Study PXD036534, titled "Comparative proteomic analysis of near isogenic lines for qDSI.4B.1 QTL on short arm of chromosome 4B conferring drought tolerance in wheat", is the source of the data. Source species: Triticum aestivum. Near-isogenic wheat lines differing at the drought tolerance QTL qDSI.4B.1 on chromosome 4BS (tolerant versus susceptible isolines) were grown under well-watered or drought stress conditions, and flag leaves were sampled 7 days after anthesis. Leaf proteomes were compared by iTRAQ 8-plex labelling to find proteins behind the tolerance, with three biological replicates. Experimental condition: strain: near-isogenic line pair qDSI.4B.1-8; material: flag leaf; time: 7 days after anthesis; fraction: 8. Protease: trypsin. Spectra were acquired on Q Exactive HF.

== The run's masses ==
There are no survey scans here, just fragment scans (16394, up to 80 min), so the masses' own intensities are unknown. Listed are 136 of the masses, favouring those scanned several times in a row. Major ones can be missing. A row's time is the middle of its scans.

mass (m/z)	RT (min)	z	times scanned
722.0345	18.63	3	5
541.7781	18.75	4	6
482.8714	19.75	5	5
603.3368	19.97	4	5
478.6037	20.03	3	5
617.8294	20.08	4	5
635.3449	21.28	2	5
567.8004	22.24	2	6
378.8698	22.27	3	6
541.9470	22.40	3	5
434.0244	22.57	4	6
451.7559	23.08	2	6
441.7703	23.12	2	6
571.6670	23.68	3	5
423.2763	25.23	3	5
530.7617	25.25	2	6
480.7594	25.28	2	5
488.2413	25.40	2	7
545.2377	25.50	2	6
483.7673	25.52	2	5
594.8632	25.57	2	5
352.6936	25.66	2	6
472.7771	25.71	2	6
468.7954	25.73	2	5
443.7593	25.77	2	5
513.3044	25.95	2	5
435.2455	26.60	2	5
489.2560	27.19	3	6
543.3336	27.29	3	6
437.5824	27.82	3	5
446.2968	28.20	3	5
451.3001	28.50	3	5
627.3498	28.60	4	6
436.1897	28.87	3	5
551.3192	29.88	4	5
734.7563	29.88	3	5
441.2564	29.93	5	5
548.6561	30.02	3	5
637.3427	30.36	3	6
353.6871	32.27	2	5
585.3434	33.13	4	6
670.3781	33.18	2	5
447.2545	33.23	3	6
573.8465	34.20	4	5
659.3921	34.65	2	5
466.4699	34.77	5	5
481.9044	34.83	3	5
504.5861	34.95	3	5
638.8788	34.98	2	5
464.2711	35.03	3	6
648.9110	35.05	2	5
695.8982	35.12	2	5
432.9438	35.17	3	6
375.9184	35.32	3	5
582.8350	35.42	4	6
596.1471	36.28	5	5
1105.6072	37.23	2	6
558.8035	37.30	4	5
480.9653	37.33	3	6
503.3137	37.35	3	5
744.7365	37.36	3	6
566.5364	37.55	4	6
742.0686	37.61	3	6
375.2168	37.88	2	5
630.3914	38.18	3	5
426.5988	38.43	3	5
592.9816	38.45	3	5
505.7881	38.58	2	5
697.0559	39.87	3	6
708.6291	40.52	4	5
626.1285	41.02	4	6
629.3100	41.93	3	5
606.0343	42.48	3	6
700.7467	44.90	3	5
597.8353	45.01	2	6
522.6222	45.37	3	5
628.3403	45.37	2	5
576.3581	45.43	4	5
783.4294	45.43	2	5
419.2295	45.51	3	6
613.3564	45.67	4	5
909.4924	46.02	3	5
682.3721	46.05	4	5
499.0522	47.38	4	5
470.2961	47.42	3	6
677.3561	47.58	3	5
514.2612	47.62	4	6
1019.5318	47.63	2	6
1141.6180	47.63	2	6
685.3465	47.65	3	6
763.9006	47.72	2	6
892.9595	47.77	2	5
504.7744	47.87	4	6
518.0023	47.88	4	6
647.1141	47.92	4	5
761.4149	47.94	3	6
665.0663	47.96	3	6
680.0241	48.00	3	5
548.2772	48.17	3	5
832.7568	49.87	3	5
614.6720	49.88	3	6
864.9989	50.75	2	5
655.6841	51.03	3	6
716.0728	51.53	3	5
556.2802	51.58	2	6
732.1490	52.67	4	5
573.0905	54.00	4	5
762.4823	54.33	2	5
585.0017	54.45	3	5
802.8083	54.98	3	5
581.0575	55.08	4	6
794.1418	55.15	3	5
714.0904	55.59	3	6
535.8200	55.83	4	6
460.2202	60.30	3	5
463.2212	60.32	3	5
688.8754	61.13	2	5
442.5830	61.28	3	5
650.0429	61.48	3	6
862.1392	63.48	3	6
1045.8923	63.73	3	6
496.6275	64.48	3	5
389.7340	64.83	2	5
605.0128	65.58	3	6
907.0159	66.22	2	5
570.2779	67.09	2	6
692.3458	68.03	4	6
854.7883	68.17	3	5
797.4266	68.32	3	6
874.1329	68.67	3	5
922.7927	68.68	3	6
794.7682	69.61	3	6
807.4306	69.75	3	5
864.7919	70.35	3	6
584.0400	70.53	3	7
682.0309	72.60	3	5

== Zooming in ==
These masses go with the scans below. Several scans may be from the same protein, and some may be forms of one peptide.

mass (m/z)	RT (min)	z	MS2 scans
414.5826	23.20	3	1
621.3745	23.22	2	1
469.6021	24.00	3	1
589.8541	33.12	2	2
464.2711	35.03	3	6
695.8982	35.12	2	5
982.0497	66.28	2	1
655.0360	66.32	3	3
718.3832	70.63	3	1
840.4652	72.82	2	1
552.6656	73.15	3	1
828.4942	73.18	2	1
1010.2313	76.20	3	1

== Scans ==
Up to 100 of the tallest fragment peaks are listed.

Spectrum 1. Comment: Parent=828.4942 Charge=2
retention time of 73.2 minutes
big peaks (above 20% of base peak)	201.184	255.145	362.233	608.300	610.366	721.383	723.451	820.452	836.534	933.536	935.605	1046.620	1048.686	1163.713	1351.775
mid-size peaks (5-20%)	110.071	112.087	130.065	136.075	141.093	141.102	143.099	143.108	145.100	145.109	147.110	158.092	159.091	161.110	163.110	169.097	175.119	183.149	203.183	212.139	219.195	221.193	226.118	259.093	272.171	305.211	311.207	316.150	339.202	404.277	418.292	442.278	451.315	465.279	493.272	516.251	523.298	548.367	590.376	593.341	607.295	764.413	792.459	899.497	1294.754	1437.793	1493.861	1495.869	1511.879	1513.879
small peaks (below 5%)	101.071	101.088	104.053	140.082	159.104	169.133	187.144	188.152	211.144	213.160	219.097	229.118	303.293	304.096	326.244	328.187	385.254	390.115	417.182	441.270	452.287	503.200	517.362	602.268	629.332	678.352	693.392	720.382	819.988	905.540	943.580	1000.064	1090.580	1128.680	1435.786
Fragment assignments:
104.053 M immonium
112.087 R-NH3 immonium
141.102 internal-PA-CO
158.092 y1-NH3
169.097 internal-PA
175.119 y1
183.149 internal-IP-CO
211.144 internal-IP
213.160 internal-LV
226.118 internal-PAG
229.118 internal-DL
255.145 y2-NH3
272.171 y2
305.211 intact tag
326.244 internal-LVI
328.187 internal-DLV
339.202 internal-IPAG
362.233 b1
385.254 y3
441.270 internal-DLVI
442.278 y4
465.279 a2
493.272 b2
593.341 y6-NH3
608.300 b3
610.366 y6
693.392 a4
721.383 b4
723.451 y7
792.459 a5
820.452 b5
836.534 y8
905.540 a6
933.536 b6
935.605 y9
1046.620 b7
1048.686 y10
1163.713 y11
1294.754 y12
Hits: {"(itraq8)-GMDLVIIPAGLPR": 0.50, "(itraq8)-GMDLVIIPAGIPR": 0.50}
I/L variants: identical fragment masses.

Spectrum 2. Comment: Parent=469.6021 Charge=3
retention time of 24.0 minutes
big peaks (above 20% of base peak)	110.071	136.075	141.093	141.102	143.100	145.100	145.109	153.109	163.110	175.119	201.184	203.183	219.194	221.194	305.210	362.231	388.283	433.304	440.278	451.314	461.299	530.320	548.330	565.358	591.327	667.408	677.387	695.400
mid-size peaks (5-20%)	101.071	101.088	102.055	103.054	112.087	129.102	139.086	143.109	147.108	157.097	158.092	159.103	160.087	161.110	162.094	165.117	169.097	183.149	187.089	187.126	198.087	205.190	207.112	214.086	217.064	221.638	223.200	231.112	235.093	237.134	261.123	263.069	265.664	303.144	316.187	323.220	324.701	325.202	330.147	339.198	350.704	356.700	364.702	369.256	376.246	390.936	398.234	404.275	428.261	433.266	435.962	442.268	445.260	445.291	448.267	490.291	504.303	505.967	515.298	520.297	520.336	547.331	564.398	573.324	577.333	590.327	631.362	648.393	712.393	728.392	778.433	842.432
Fragment assignments:
305.210 intact tag
324.701 y3-CH4SO^2+
356.700 y3^2+
362.231 b1
433.304 a2
448.267 precursor-CH4SO^3+
451.314 y1
461.299 b2
520.336 a3
530.320 b3-H2O
548.330 b3
565.358 y2
648.393 y3-CH4SO
667.408 a4
677.387 b4-H2O
695.400 b4
712.393 y3
778.433 b5-CH4SO
842.432 b5
Hits: {"(itraq8)-GVSFM(ox)NK(itraq8)": 0.99}

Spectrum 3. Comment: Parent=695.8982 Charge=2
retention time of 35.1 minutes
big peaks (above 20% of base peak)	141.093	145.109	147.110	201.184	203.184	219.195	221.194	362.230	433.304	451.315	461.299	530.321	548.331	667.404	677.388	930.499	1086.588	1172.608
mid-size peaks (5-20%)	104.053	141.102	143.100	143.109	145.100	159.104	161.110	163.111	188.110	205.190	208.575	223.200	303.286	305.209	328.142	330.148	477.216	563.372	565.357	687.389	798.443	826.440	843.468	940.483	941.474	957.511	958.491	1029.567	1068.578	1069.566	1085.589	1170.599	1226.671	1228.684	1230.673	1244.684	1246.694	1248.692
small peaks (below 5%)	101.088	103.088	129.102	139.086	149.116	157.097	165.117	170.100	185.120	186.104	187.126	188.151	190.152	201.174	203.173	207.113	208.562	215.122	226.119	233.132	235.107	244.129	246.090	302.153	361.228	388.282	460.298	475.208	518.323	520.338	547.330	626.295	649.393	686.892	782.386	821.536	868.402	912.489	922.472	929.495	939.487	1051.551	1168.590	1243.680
Relative to scan 2, the neutral mass is about 16.00 Da lighter. The peaks in common include that scan's b1, b2, b3, y1 and y2. Moved by the same mass: that scan's b5 to 826.440.
Fragment assignments:
104.053 M immonium
305.209 intact tag
362.230 b1
433.304 a2
451.315 y1
461.299 b2
520.338 a3
530.321 b3-H2O
548.331 b3
565.357 y2
677.388 b4-H2O
686.892 precursor-H2O^2+
687.389 precursor-NH3^2+
798.443 a5
826.440 b5
843.468 y4
912.489 y5-H2O
922.472 b6-H2O
930.499 y5
940.483 b6
1029.567 y6
Hits: {"(itraq8)-GVSFMNK(itraq8)": 0.95}

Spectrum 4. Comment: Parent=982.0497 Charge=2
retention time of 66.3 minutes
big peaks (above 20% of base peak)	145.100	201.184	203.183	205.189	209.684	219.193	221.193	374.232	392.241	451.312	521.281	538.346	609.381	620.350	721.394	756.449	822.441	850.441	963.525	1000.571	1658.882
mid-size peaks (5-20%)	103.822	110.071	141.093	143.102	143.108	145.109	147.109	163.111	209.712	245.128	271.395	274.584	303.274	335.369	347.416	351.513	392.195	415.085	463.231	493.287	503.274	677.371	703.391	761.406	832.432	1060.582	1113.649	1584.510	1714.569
Fragment assignments:
245.128 internal-PF
392.195 internal-PFF
392.241 b1
451.312 y1
463.231 internal-PFFA
493.287 a2
503.274 b2-H2O
521.281 b2
538.346 y2
609.381 y3
620.350 b3
703.391 b4-H2O
721.394 b4
756.449 y4
822.441 a5
832.432 b5-H2O
850.441 b5
963.525 b6
1000.571 y6
1060.582 b7
1113.649 y7
Hits: {"(itraq8)-SEVTELPFFASK(itraq8)": 0.99}

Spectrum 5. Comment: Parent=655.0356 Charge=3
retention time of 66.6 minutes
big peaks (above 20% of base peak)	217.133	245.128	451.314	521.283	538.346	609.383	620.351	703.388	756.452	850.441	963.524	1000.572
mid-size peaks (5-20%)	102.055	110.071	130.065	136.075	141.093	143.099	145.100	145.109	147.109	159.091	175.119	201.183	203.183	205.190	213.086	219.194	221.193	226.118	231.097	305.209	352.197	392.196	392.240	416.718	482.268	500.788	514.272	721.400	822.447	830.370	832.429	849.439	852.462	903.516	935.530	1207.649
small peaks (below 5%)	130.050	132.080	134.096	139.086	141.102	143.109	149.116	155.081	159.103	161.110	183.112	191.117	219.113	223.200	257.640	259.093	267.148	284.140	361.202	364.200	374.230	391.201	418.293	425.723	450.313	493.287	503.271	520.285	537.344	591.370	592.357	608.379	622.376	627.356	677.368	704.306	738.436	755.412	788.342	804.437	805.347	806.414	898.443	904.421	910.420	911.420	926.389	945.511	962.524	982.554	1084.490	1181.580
The same neutral mass as scan 4, in a different charge state and at about the same time. Recurring here: scan 4's b4, b5, b6, y1, y2, y3, y4 and y6.
Fragment assignments:
102.055 E immonium
191.117 internal-FA-CO
213.086 internal-TE-H2O
217.133 internal-PF-CO
219.113 internal-FA
231.097 internal-TE
245.128 internal-PF
305.209 intact tag
392.196 internal-PFF
392.240 b1
451.314 y1
493.287 a2
500.788 y6^2+
503.271 b2-H2O
521.283 b2
538.346 y2
591.370 y3-H2O
592.357 a3
609.383 y3
620.351 b3
703.388 b4-H2O
721.400 b4
738.436 y4-H2O
756.452 y4
822.447 a5
832.429 b5-H2O
850.441 b5
903.516 y5
935.530 a6
945.511 b6-H2O
963.524 b6
982.554 y6-H2O
1000.572 y6
1207.649 b8
Hits: {"(itraq8)-SEVTELPFFASK(itraq8)": 0.99}

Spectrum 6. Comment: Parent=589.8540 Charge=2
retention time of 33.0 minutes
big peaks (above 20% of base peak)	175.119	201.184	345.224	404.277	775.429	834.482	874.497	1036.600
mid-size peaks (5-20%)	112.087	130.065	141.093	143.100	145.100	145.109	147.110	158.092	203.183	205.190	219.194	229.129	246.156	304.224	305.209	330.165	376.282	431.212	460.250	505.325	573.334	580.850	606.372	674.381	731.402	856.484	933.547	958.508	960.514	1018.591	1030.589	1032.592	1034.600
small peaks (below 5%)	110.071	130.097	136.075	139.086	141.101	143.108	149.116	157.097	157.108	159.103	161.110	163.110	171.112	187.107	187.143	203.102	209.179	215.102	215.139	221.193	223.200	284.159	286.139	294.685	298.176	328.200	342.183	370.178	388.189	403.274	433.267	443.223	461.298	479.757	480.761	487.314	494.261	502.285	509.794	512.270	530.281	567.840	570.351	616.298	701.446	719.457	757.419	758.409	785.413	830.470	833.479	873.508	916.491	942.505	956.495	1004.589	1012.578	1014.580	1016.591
Fragment assignments:
112.087 R-NH3 immonium
157.108 y1-H2O
158.092 y1-NH3
171.112 internal-VA
175.119 y1
187.107 internal-DV-CO
187.143 internal-TL-CO
203.102 internal-TT
215.102 internal-DV
215.139 internal-TL
229.129 y2-NH3
246.156 y2
286.139 internal-DVA
305.209 intact tag
328.200 y3-NH3
330.165 internal-TLD
345.224 y3
376.282 a1
404.277 b1
431.212 internal-TTLD
443.223 y4-NH3
460.250 y4
487.314 b2-H2O
505.325 b2
573.334 y5
580.850 precursor-H2O^2+
606.372 b3
674.381 y6
701.446 b4-H2O
719.457 b4
757.419 y7-H2O
758.409 y7-NH3
775.429 y7
834.482 b5
933.547 b6
1004.589 b7
Hits: {"(itraq8)-VTTLDVAR": 0.99}

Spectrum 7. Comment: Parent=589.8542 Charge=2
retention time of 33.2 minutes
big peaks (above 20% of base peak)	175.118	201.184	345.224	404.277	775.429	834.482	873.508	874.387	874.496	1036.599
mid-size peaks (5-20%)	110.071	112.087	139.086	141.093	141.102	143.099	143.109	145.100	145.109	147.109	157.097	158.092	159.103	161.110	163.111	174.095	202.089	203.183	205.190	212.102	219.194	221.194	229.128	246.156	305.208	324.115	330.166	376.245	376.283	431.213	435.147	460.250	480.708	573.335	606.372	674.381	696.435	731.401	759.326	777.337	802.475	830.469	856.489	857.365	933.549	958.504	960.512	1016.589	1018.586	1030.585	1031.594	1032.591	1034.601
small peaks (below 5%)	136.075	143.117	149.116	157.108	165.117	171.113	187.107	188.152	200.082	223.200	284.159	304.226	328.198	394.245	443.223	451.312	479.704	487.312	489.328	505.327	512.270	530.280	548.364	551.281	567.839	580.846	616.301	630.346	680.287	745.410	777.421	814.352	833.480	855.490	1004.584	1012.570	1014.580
Same precursor as scan 6 and at about the same time. Shared peaks include that scan's b7, y1, y2, y3, y4, y5, y6 and y7.
Fragment assignments:
112.087 R-NH3 immonium
157.108 y1-H2O
158.092 y1-NH3
175.118 y1
229.128 y2-NH3
246.156 y2
328.198 y3-NH3
330.166 internal-TLD
345.224 y3
376.283 a1
404.277 b1
431.213 internal-TTLD
443.223 y4-NH3
460.250 y4
487.312 b2-H2O
505.327 b2
573.335 y5
580.846 precursor-H2O^2+
606.372 b3
674.381 y6
775.429 y7
834.482 b5
933.549 b6
1004.584 b7
Hits: {"(itraq8)-VTTLDVAR": 0.99}

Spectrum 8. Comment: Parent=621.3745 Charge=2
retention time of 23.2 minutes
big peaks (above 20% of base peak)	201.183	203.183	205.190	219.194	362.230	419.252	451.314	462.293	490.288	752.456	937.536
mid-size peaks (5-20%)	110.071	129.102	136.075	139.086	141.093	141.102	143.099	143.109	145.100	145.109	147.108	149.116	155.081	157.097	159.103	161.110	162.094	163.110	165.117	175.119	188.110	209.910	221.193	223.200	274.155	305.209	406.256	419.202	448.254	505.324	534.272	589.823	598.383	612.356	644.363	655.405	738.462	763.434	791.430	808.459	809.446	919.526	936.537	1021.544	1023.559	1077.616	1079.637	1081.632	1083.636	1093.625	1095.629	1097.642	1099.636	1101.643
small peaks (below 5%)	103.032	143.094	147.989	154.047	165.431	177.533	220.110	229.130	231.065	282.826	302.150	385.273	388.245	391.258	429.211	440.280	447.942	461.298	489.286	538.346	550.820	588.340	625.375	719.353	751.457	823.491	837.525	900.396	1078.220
Fragment assignments:
302.150 internal-PGF
305.209 intact tag
362.230 b1
391.258 a2
419.252 b2
451.314 y1
462.293 a3
490.288 b3
598.383 y2
644.363 b5
655.405 y3
752.456 y4
763.434 a6
791.430 b6
823.491 y5
Hits: {"(itraq8)-GGAPGFK(itraq8)": 0.99}

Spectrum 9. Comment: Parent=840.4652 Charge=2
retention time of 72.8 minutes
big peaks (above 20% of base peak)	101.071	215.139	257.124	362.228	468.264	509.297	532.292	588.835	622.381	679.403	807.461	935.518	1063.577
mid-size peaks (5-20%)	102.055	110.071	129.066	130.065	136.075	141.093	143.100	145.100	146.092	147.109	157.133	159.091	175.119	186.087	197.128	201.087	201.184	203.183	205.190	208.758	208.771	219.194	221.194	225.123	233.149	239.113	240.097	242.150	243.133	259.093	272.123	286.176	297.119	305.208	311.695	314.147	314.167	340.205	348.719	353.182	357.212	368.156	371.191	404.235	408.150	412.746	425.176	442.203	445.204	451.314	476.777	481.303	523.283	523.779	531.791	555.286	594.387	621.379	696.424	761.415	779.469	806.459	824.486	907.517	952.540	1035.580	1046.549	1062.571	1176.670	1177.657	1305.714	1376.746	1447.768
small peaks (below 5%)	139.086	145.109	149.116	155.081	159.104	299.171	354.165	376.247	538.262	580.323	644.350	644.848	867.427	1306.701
Fragment assignments:
101.071 Q immonium
102.055 y1-H2O
186.087 internal-GQ
201.087 internal-EA
215.139 y2-H2O
225.123 internal-LE-H2O
233.149 y2
242.150 internal-QL
243.133 internal-LE
257.124 internal-QQ
272.123 internal-EAA
286.176 y3-H2O
299.171 internal-IGQ
305.208 intact tag
314.167 internal-LEA
353.182 internal-QLE-H2O
357.212 y4-H2O
362.228 b1
371.191 internal-QLE
442.203 internal-GQQQ
481.303 a2
509.297 b2
594.387 a3
622.381 b3
679.403 b4
779.469 a5
807.461 b5
935.518 b6
1035.580 a7
1046.549 b7-NH3
1063.577 b7
1176.670 b8
1305.714 b9
1376.746 b10
1447.768 b11
Hits: {"(itraq8)-GFIGQQQLEAALT": 0.99}

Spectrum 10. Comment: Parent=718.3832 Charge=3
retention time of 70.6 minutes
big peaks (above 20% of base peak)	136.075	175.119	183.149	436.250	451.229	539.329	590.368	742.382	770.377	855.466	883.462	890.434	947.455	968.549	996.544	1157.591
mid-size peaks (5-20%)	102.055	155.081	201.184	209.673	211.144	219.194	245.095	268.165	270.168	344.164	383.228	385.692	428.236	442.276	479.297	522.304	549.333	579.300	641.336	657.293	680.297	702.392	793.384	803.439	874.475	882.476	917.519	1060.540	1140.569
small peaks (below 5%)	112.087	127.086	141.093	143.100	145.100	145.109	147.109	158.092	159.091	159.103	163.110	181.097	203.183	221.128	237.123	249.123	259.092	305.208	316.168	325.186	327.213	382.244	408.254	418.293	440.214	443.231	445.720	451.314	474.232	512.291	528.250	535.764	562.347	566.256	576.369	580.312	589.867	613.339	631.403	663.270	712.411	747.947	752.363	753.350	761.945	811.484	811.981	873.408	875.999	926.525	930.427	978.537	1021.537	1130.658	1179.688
Fragment assignments:
102.055 E immonium
112.087 R-NH3 immonium
127.086 internal-GP-CO
155.081 internal-GP
158.092 y1-NH3
175.119 y1
183.149 internal-LP-CO
211.144 internal-LP
259.092 internal-EE
268.165 internal-PLG
325.186 internal-PLN
327.213 b3
385.692 b8^2+
440.214 internal-PLND
445.720 y7^2+
451.229 y3
474.232 y8^2+
512.291 b6
566.256 y4
579.300 y10^2+
613.339 a7
641.336 b7
663.270 y5-NH3
680.297 y5
742.382 a8
752.363 b8-H2O
753.350 b8-NH3
770.377 b8
793.384 y6
855.466 a9
873.408 y7-NH3
883.462 b9
890.434 y7
930.427 y8-NH3
947.455 y8
968.549 a10
978.537 b10-H2O
996.544 b10
1060.540 y9
1140.569 y10-NH3
1157.591 y10
Hits: {"LGRGGAEEILPLGPLNDFER": 0.99}

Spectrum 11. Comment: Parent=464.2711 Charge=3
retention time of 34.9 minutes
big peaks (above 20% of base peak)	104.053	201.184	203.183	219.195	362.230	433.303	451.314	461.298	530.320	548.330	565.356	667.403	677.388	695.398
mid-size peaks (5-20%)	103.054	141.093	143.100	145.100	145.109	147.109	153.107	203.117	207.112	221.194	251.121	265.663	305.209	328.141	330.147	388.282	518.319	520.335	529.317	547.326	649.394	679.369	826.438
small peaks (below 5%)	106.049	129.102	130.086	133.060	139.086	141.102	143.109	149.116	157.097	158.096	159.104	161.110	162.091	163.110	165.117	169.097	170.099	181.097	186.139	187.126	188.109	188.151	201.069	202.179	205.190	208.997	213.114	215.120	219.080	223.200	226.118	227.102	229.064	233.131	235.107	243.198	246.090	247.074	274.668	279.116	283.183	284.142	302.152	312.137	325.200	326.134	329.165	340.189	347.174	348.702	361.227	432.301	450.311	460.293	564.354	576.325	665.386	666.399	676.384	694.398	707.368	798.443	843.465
Same neutral mass as scan 3, in a different charge state and at about the same time. Recurring here: that scan's b1, b2, b3, b5, y1, y2 and y4.
Fragment assignments:
104.053 M immonium
207.112 internal-SF-CO
235.107 internal-SF
246.090 internal-MN
251.121 internal-FM-CO
274.668 y2-NH3^2+
279.116 internal-FM
283.183 y2^2+
305.209 intact tag
340.189 y3-NH3^2+
348.702 y3^2+
362.230 b1
433.303 a2
451.314 y1
461.298 b2
520.335 a3
530.320 b3-H2O
548.330 b3
565.356 y2
667.403 a4
677.388 b4-H2O
679.369 y3-NH3
695.398 b4
798.443 a5
826.438 b5
843.465 y4
Hits: {"(itraq8)-GVSFMNK(itraq8)": 0.99}

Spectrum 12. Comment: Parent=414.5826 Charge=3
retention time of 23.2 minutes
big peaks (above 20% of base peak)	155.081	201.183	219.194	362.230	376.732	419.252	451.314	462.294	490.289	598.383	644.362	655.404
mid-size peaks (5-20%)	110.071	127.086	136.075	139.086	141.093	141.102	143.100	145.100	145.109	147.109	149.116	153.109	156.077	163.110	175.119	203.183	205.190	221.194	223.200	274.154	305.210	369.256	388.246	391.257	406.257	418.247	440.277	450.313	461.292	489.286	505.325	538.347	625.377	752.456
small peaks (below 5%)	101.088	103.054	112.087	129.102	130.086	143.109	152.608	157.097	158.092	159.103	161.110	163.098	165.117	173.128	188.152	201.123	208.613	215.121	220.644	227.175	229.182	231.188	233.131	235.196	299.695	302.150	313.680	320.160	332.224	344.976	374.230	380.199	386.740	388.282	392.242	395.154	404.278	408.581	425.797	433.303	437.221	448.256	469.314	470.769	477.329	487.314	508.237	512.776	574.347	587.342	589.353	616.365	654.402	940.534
Same neutral mass as scan 8, in a different charge state and at about the same time. Shared peaks include that scan's b1, b2, b3, b5, y1, y2, y3 and y4.
Fragment assignments:
127.086 internal-PG-CO
155.081 internal-PG
299.695 y2^2+
302.150 internal-PGF
305.210 intact tag
362.230 b1
376.732 y4^2+
391.257 a2
408.581 precursor-H2O^3+
419.252 b2
433.303 y1-H2O
451.314 y1
462.294 a3
490.289 b3
587.342 b4
598.383 y2
616.365 a5
644.362 b5
655.404 y3
752.456 y4
Hits: {"(itraq8)-GGAPGFK(itraq8)": 0.90}

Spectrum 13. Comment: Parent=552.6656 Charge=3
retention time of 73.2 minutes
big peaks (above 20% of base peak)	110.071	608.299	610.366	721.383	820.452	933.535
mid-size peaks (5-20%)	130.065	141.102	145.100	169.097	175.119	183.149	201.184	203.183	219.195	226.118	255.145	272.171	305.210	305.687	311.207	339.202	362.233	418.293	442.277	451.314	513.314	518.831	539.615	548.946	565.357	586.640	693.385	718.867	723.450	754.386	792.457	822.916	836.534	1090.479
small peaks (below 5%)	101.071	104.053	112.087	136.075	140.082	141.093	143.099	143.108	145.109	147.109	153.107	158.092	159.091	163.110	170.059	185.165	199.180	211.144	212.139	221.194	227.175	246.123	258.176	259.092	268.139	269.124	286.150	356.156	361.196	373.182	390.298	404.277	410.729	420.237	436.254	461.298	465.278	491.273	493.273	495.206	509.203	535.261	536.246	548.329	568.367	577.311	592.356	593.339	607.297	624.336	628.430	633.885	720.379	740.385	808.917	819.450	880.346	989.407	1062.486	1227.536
Fragment assignments:
104.053 M immonium
112.087 R-NH3 immonium
141.102 internal-PA-CO
158.092 y1-NH3
169.097 internal-PA
175.119 y1
183.149 internal-IP-CO
199.180 internal-II-CO
211.144 internal-IP
226.118 internal-PAG
227.175 internal-II
255.145 y2-NH3
272.171 y2
305.210 intact tag
305.687 y6^2+
339.202 internal-IPAG
362.233 b1
436.254 internal-PAGLP
442.277 y4
465.278 a2
493.273 b2
513.314 y5
593.339 y6-NH3
608.299 b3
610.366 y6
693.385 a4
721.383 b4
723.450 y7
792.457 a5
820.452 b5
836.534 y8
933.535 b6
Hits: {"(itraq8)-GMDLVIIPAGLPR": 0.50, "(itraq8)-GMDLVIIPAGIPR": 0.50}
I/L variants: identical fragment masses.

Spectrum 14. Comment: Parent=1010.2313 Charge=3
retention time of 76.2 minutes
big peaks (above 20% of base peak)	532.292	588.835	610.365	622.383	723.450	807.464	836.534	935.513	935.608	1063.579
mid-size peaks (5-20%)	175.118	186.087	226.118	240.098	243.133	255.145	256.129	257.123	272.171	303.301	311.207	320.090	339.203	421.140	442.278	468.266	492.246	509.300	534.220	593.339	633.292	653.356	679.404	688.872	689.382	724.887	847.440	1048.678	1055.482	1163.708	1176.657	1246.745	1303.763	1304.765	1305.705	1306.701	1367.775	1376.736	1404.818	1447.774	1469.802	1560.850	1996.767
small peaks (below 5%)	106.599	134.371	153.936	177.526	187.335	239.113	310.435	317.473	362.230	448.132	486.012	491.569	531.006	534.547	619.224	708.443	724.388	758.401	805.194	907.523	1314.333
Relative to scan 9, this peptide measures about 1348.76 Da heavier. The peaks in common include scan 9's b4, b5, b6, b7, b8, b9, b10 and b11.
Fragment assignments:
175.118 y1
186.087 internal-GQ
226.118 internal-PAG
243.133 internal-LE
255.145 y2-NH3
257.123 internal-QQ
272.171 y2
320.090 internal-GM(ox)D
339.203 internal-IPAG
362.230 b1
421.140 internal-TGM(ox)D
442.278 y4
509.300 b2
593.339 y6-NH3
610.365 y6
622.383 b3
679.404 b4
723.450 y7
807.464 b5
836.534 y8
907.523 a6
935.513 b6
935.608 y9
1048.678 y10
1063.579 b7
1163.708 y11
1176.657 b8
1246.745 y12-CH4SO
1303.763 y13-CH4SO
1305.705 b9
1306.701 b9 isotope
1367.775 y13
1376.736 b10
1404.818 y14-CH4SO
1447.774 b11
1560.850 b12
Hits: {"(itraq8)-GFIGQQQLEAALTGM(ox)DLVIIPAGLPR": 0.99}

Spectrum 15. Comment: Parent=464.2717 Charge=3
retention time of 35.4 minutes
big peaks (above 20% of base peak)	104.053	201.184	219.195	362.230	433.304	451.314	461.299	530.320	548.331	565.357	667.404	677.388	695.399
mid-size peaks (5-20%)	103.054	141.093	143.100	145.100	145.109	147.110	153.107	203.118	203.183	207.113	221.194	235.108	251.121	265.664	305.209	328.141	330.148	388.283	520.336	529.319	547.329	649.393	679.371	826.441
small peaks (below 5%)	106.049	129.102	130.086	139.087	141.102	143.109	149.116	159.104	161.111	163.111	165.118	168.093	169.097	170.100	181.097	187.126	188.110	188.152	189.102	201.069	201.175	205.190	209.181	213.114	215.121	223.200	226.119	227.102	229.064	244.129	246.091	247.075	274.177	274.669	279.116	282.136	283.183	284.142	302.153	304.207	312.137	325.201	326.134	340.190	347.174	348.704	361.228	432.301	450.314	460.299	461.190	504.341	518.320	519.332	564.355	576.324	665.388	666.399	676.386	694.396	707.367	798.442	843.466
Same precursor as scan 11. The peaks in common include scan 11's b3, b4, b5, y1, y2, y2^2+, y3^2+ and y4.
Fragment assignments:
104.053 M immonium
207.113 internal-SF-CO
235.108 internal-SF
246.091 internal-MN
251.121 internal-FM-CO
274.669 y2-NH3^2+
279.116 internal-FM
283.183 y2^2+
305.209 intact tag
340.190 y3-NH3^2+
348.704 y3^2+
362.230 b1
433.304 a2
451.314 y1
461.299 b2
520.336 a3
530.320 b3-H2O
548.331 b3
565.357 y2
667.404 a4
677.388 b4-H2O
679.371 y3-NH3
695.399 b4
798.442 a5
826.441 b5
843.466 y4
Hits: {"(itraq8)-GVSFMNK(itraq8)": 0.99}

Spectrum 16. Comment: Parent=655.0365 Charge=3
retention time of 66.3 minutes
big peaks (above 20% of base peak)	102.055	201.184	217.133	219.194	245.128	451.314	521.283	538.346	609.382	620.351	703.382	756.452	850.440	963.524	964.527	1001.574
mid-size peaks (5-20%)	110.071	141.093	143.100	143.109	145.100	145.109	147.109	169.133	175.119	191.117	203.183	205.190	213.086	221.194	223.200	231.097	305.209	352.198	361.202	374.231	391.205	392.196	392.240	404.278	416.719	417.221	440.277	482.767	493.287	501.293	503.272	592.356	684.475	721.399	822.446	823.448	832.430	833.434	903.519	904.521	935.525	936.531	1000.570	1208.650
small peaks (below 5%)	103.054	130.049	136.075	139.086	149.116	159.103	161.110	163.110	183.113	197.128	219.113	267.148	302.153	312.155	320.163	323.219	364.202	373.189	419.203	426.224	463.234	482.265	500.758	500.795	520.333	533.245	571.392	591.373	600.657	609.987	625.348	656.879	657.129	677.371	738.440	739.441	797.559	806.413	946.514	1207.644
The same precursor as scan 5 and at about the same time. Recurring here: that scan's b6, b8, y1, y2, y3, y4, y5 and y6.
Fragment assignments:
102.055 E immonium
191.117 internal-FA-CO
213.086 internal-TE-H2O
217.133 internal-PF-CO
219.113 internal-FA
231.097 internal-TE
245.128 internal-PF
305.209 intact tag
392.196 internal-PFF
392.240 b1
451.314 y1
463.234 internal-PFFA
493.287 a2
503.272 b2-H2O
520.333 y2-H2O
521.283 b2
538.346 y2
591.373 y3-H2O
592.356 a3
609.382 y3
620.351 b3
703.382 b4-H2O
721.399 b4
738.440 y4-H2O
756.452 y4
822.446 a5
823.448 a5 isotope
832.430 b5-H2O
850.440 b5
903.519 y5
935.525 a6
963.524 b6
1000.570 y6
1207.644 b8
Hits: {"(itraq8)-SEVTELPFFASK(itraq8)": 0.99}

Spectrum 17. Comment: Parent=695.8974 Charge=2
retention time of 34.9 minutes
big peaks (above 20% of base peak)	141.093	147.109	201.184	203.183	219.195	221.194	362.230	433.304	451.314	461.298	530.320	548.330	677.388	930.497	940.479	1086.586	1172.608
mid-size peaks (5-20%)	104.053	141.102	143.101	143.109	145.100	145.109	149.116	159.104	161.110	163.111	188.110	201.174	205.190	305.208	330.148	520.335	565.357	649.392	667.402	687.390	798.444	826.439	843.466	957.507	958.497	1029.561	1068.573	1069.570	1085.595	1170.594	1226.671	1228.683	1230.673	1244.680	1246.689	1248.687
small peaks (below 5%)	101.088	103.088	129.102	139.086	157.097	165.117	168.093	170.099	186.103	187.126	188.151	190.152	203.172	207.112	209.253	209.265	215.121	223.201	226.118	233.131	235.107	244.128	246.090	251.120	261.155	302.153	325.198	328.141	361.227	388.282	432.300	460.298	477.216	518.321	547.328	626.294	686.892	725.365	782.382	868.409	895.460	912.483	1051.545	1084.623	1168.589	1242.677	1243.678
The same precursor as scan 3 and at about the same time. The peaks in common include that scan's b3, b5, b6, y1, y2, y4, y5 and y6.
Fragment assignments:
104.053 M immonium
305.208 intact tag
362.230 b1
433.304 a2
451.314 y1
461.298 b2
520.335 a3
530.320 b3-H2O
548.330 b3
565.357 y2
677.388 b4-H2O
686.892 precursor-H2O^2+
687.390 precursor-NH3^2+
798.444 a5
826.439 b5
843.466 y4
912.483 y5-H2O
930.497 y5
940.479 b6
1029.561 y6
Hits: {"(itraq8)-GVSFMNK(itraq8)": 0.90}

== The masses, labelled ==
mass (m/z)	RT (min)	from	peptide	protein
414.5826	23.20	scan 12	(itraq8)-GGAPGFK(itraq8)	Malate dehydrogenase (A0A9R1L239)
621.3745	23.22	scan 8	(itraq8)-GGAPGFK(itraq8)	Malate dehydrogenase (A0A9R1L239)
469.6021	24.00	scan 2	(itraq8)-GVSFM(ox)NK(itraq8)	Malate dehydrogenase (A0A9R1L239)
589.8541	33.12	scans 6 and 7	(itraq8)-VTTLDVAR	Malate dehydrogenase (A0A9R1L239)
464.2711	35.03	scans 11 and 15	(itraq8)-GVSFMNK(itraq8)	Malate dehydrogenase (A0A9R1L239)
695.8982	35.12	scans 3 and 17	(itraq8)-GVSFMNK(itraq8)	Malate dehydrogenase (A0A9R1L239)
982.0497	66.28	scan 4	(itraq8)-SEVTELPFFASK(itraq8)	Malate dehydrogenase (A0A9R1L239)
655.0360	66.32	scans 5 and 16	(itraq8)-SEVTELPFFASK(itraq8)	Malate dehydrogenase (A0A9R1L239)
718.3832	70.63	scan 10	LGRGGAEEILPLGPLNDFER	Malate dehydrogenase (A0A9R1L239)
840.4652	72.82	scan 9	(itraq8)-GFIGQQQLEAALT	Malate dehydrogenase (A0A9R1L239)
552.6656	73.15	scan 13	(itraq8)-GMDLVIIPAGLPR (I or L uncertain)	Malate dehydrogenase (A0A9R1L239)
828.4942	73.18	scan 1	(itraq8)-GMDLVIIPAGLPR (I or L uncertain)	Malate dehydrogenase (A0A9R1L239)
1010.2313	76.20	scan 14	(itraq8)-GFIGQQQLEAALTGM(ox)DLVIIPAGLPR	Malate dehydrogenase (A0A9R1L239)

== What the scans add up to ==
- Scans 1, 2, 3, 4, 5, 6, 7, 8, 9, 10, 11, 12, 13, 14, 15, 16 and 17: 8 peptides of Malate dehydrogenase (CFC21_079706, A0A9R1L239). These scans cover residues 41-47, 100-125, 190-197, 301-312, 315-334 and 351-357 of its 357 residues.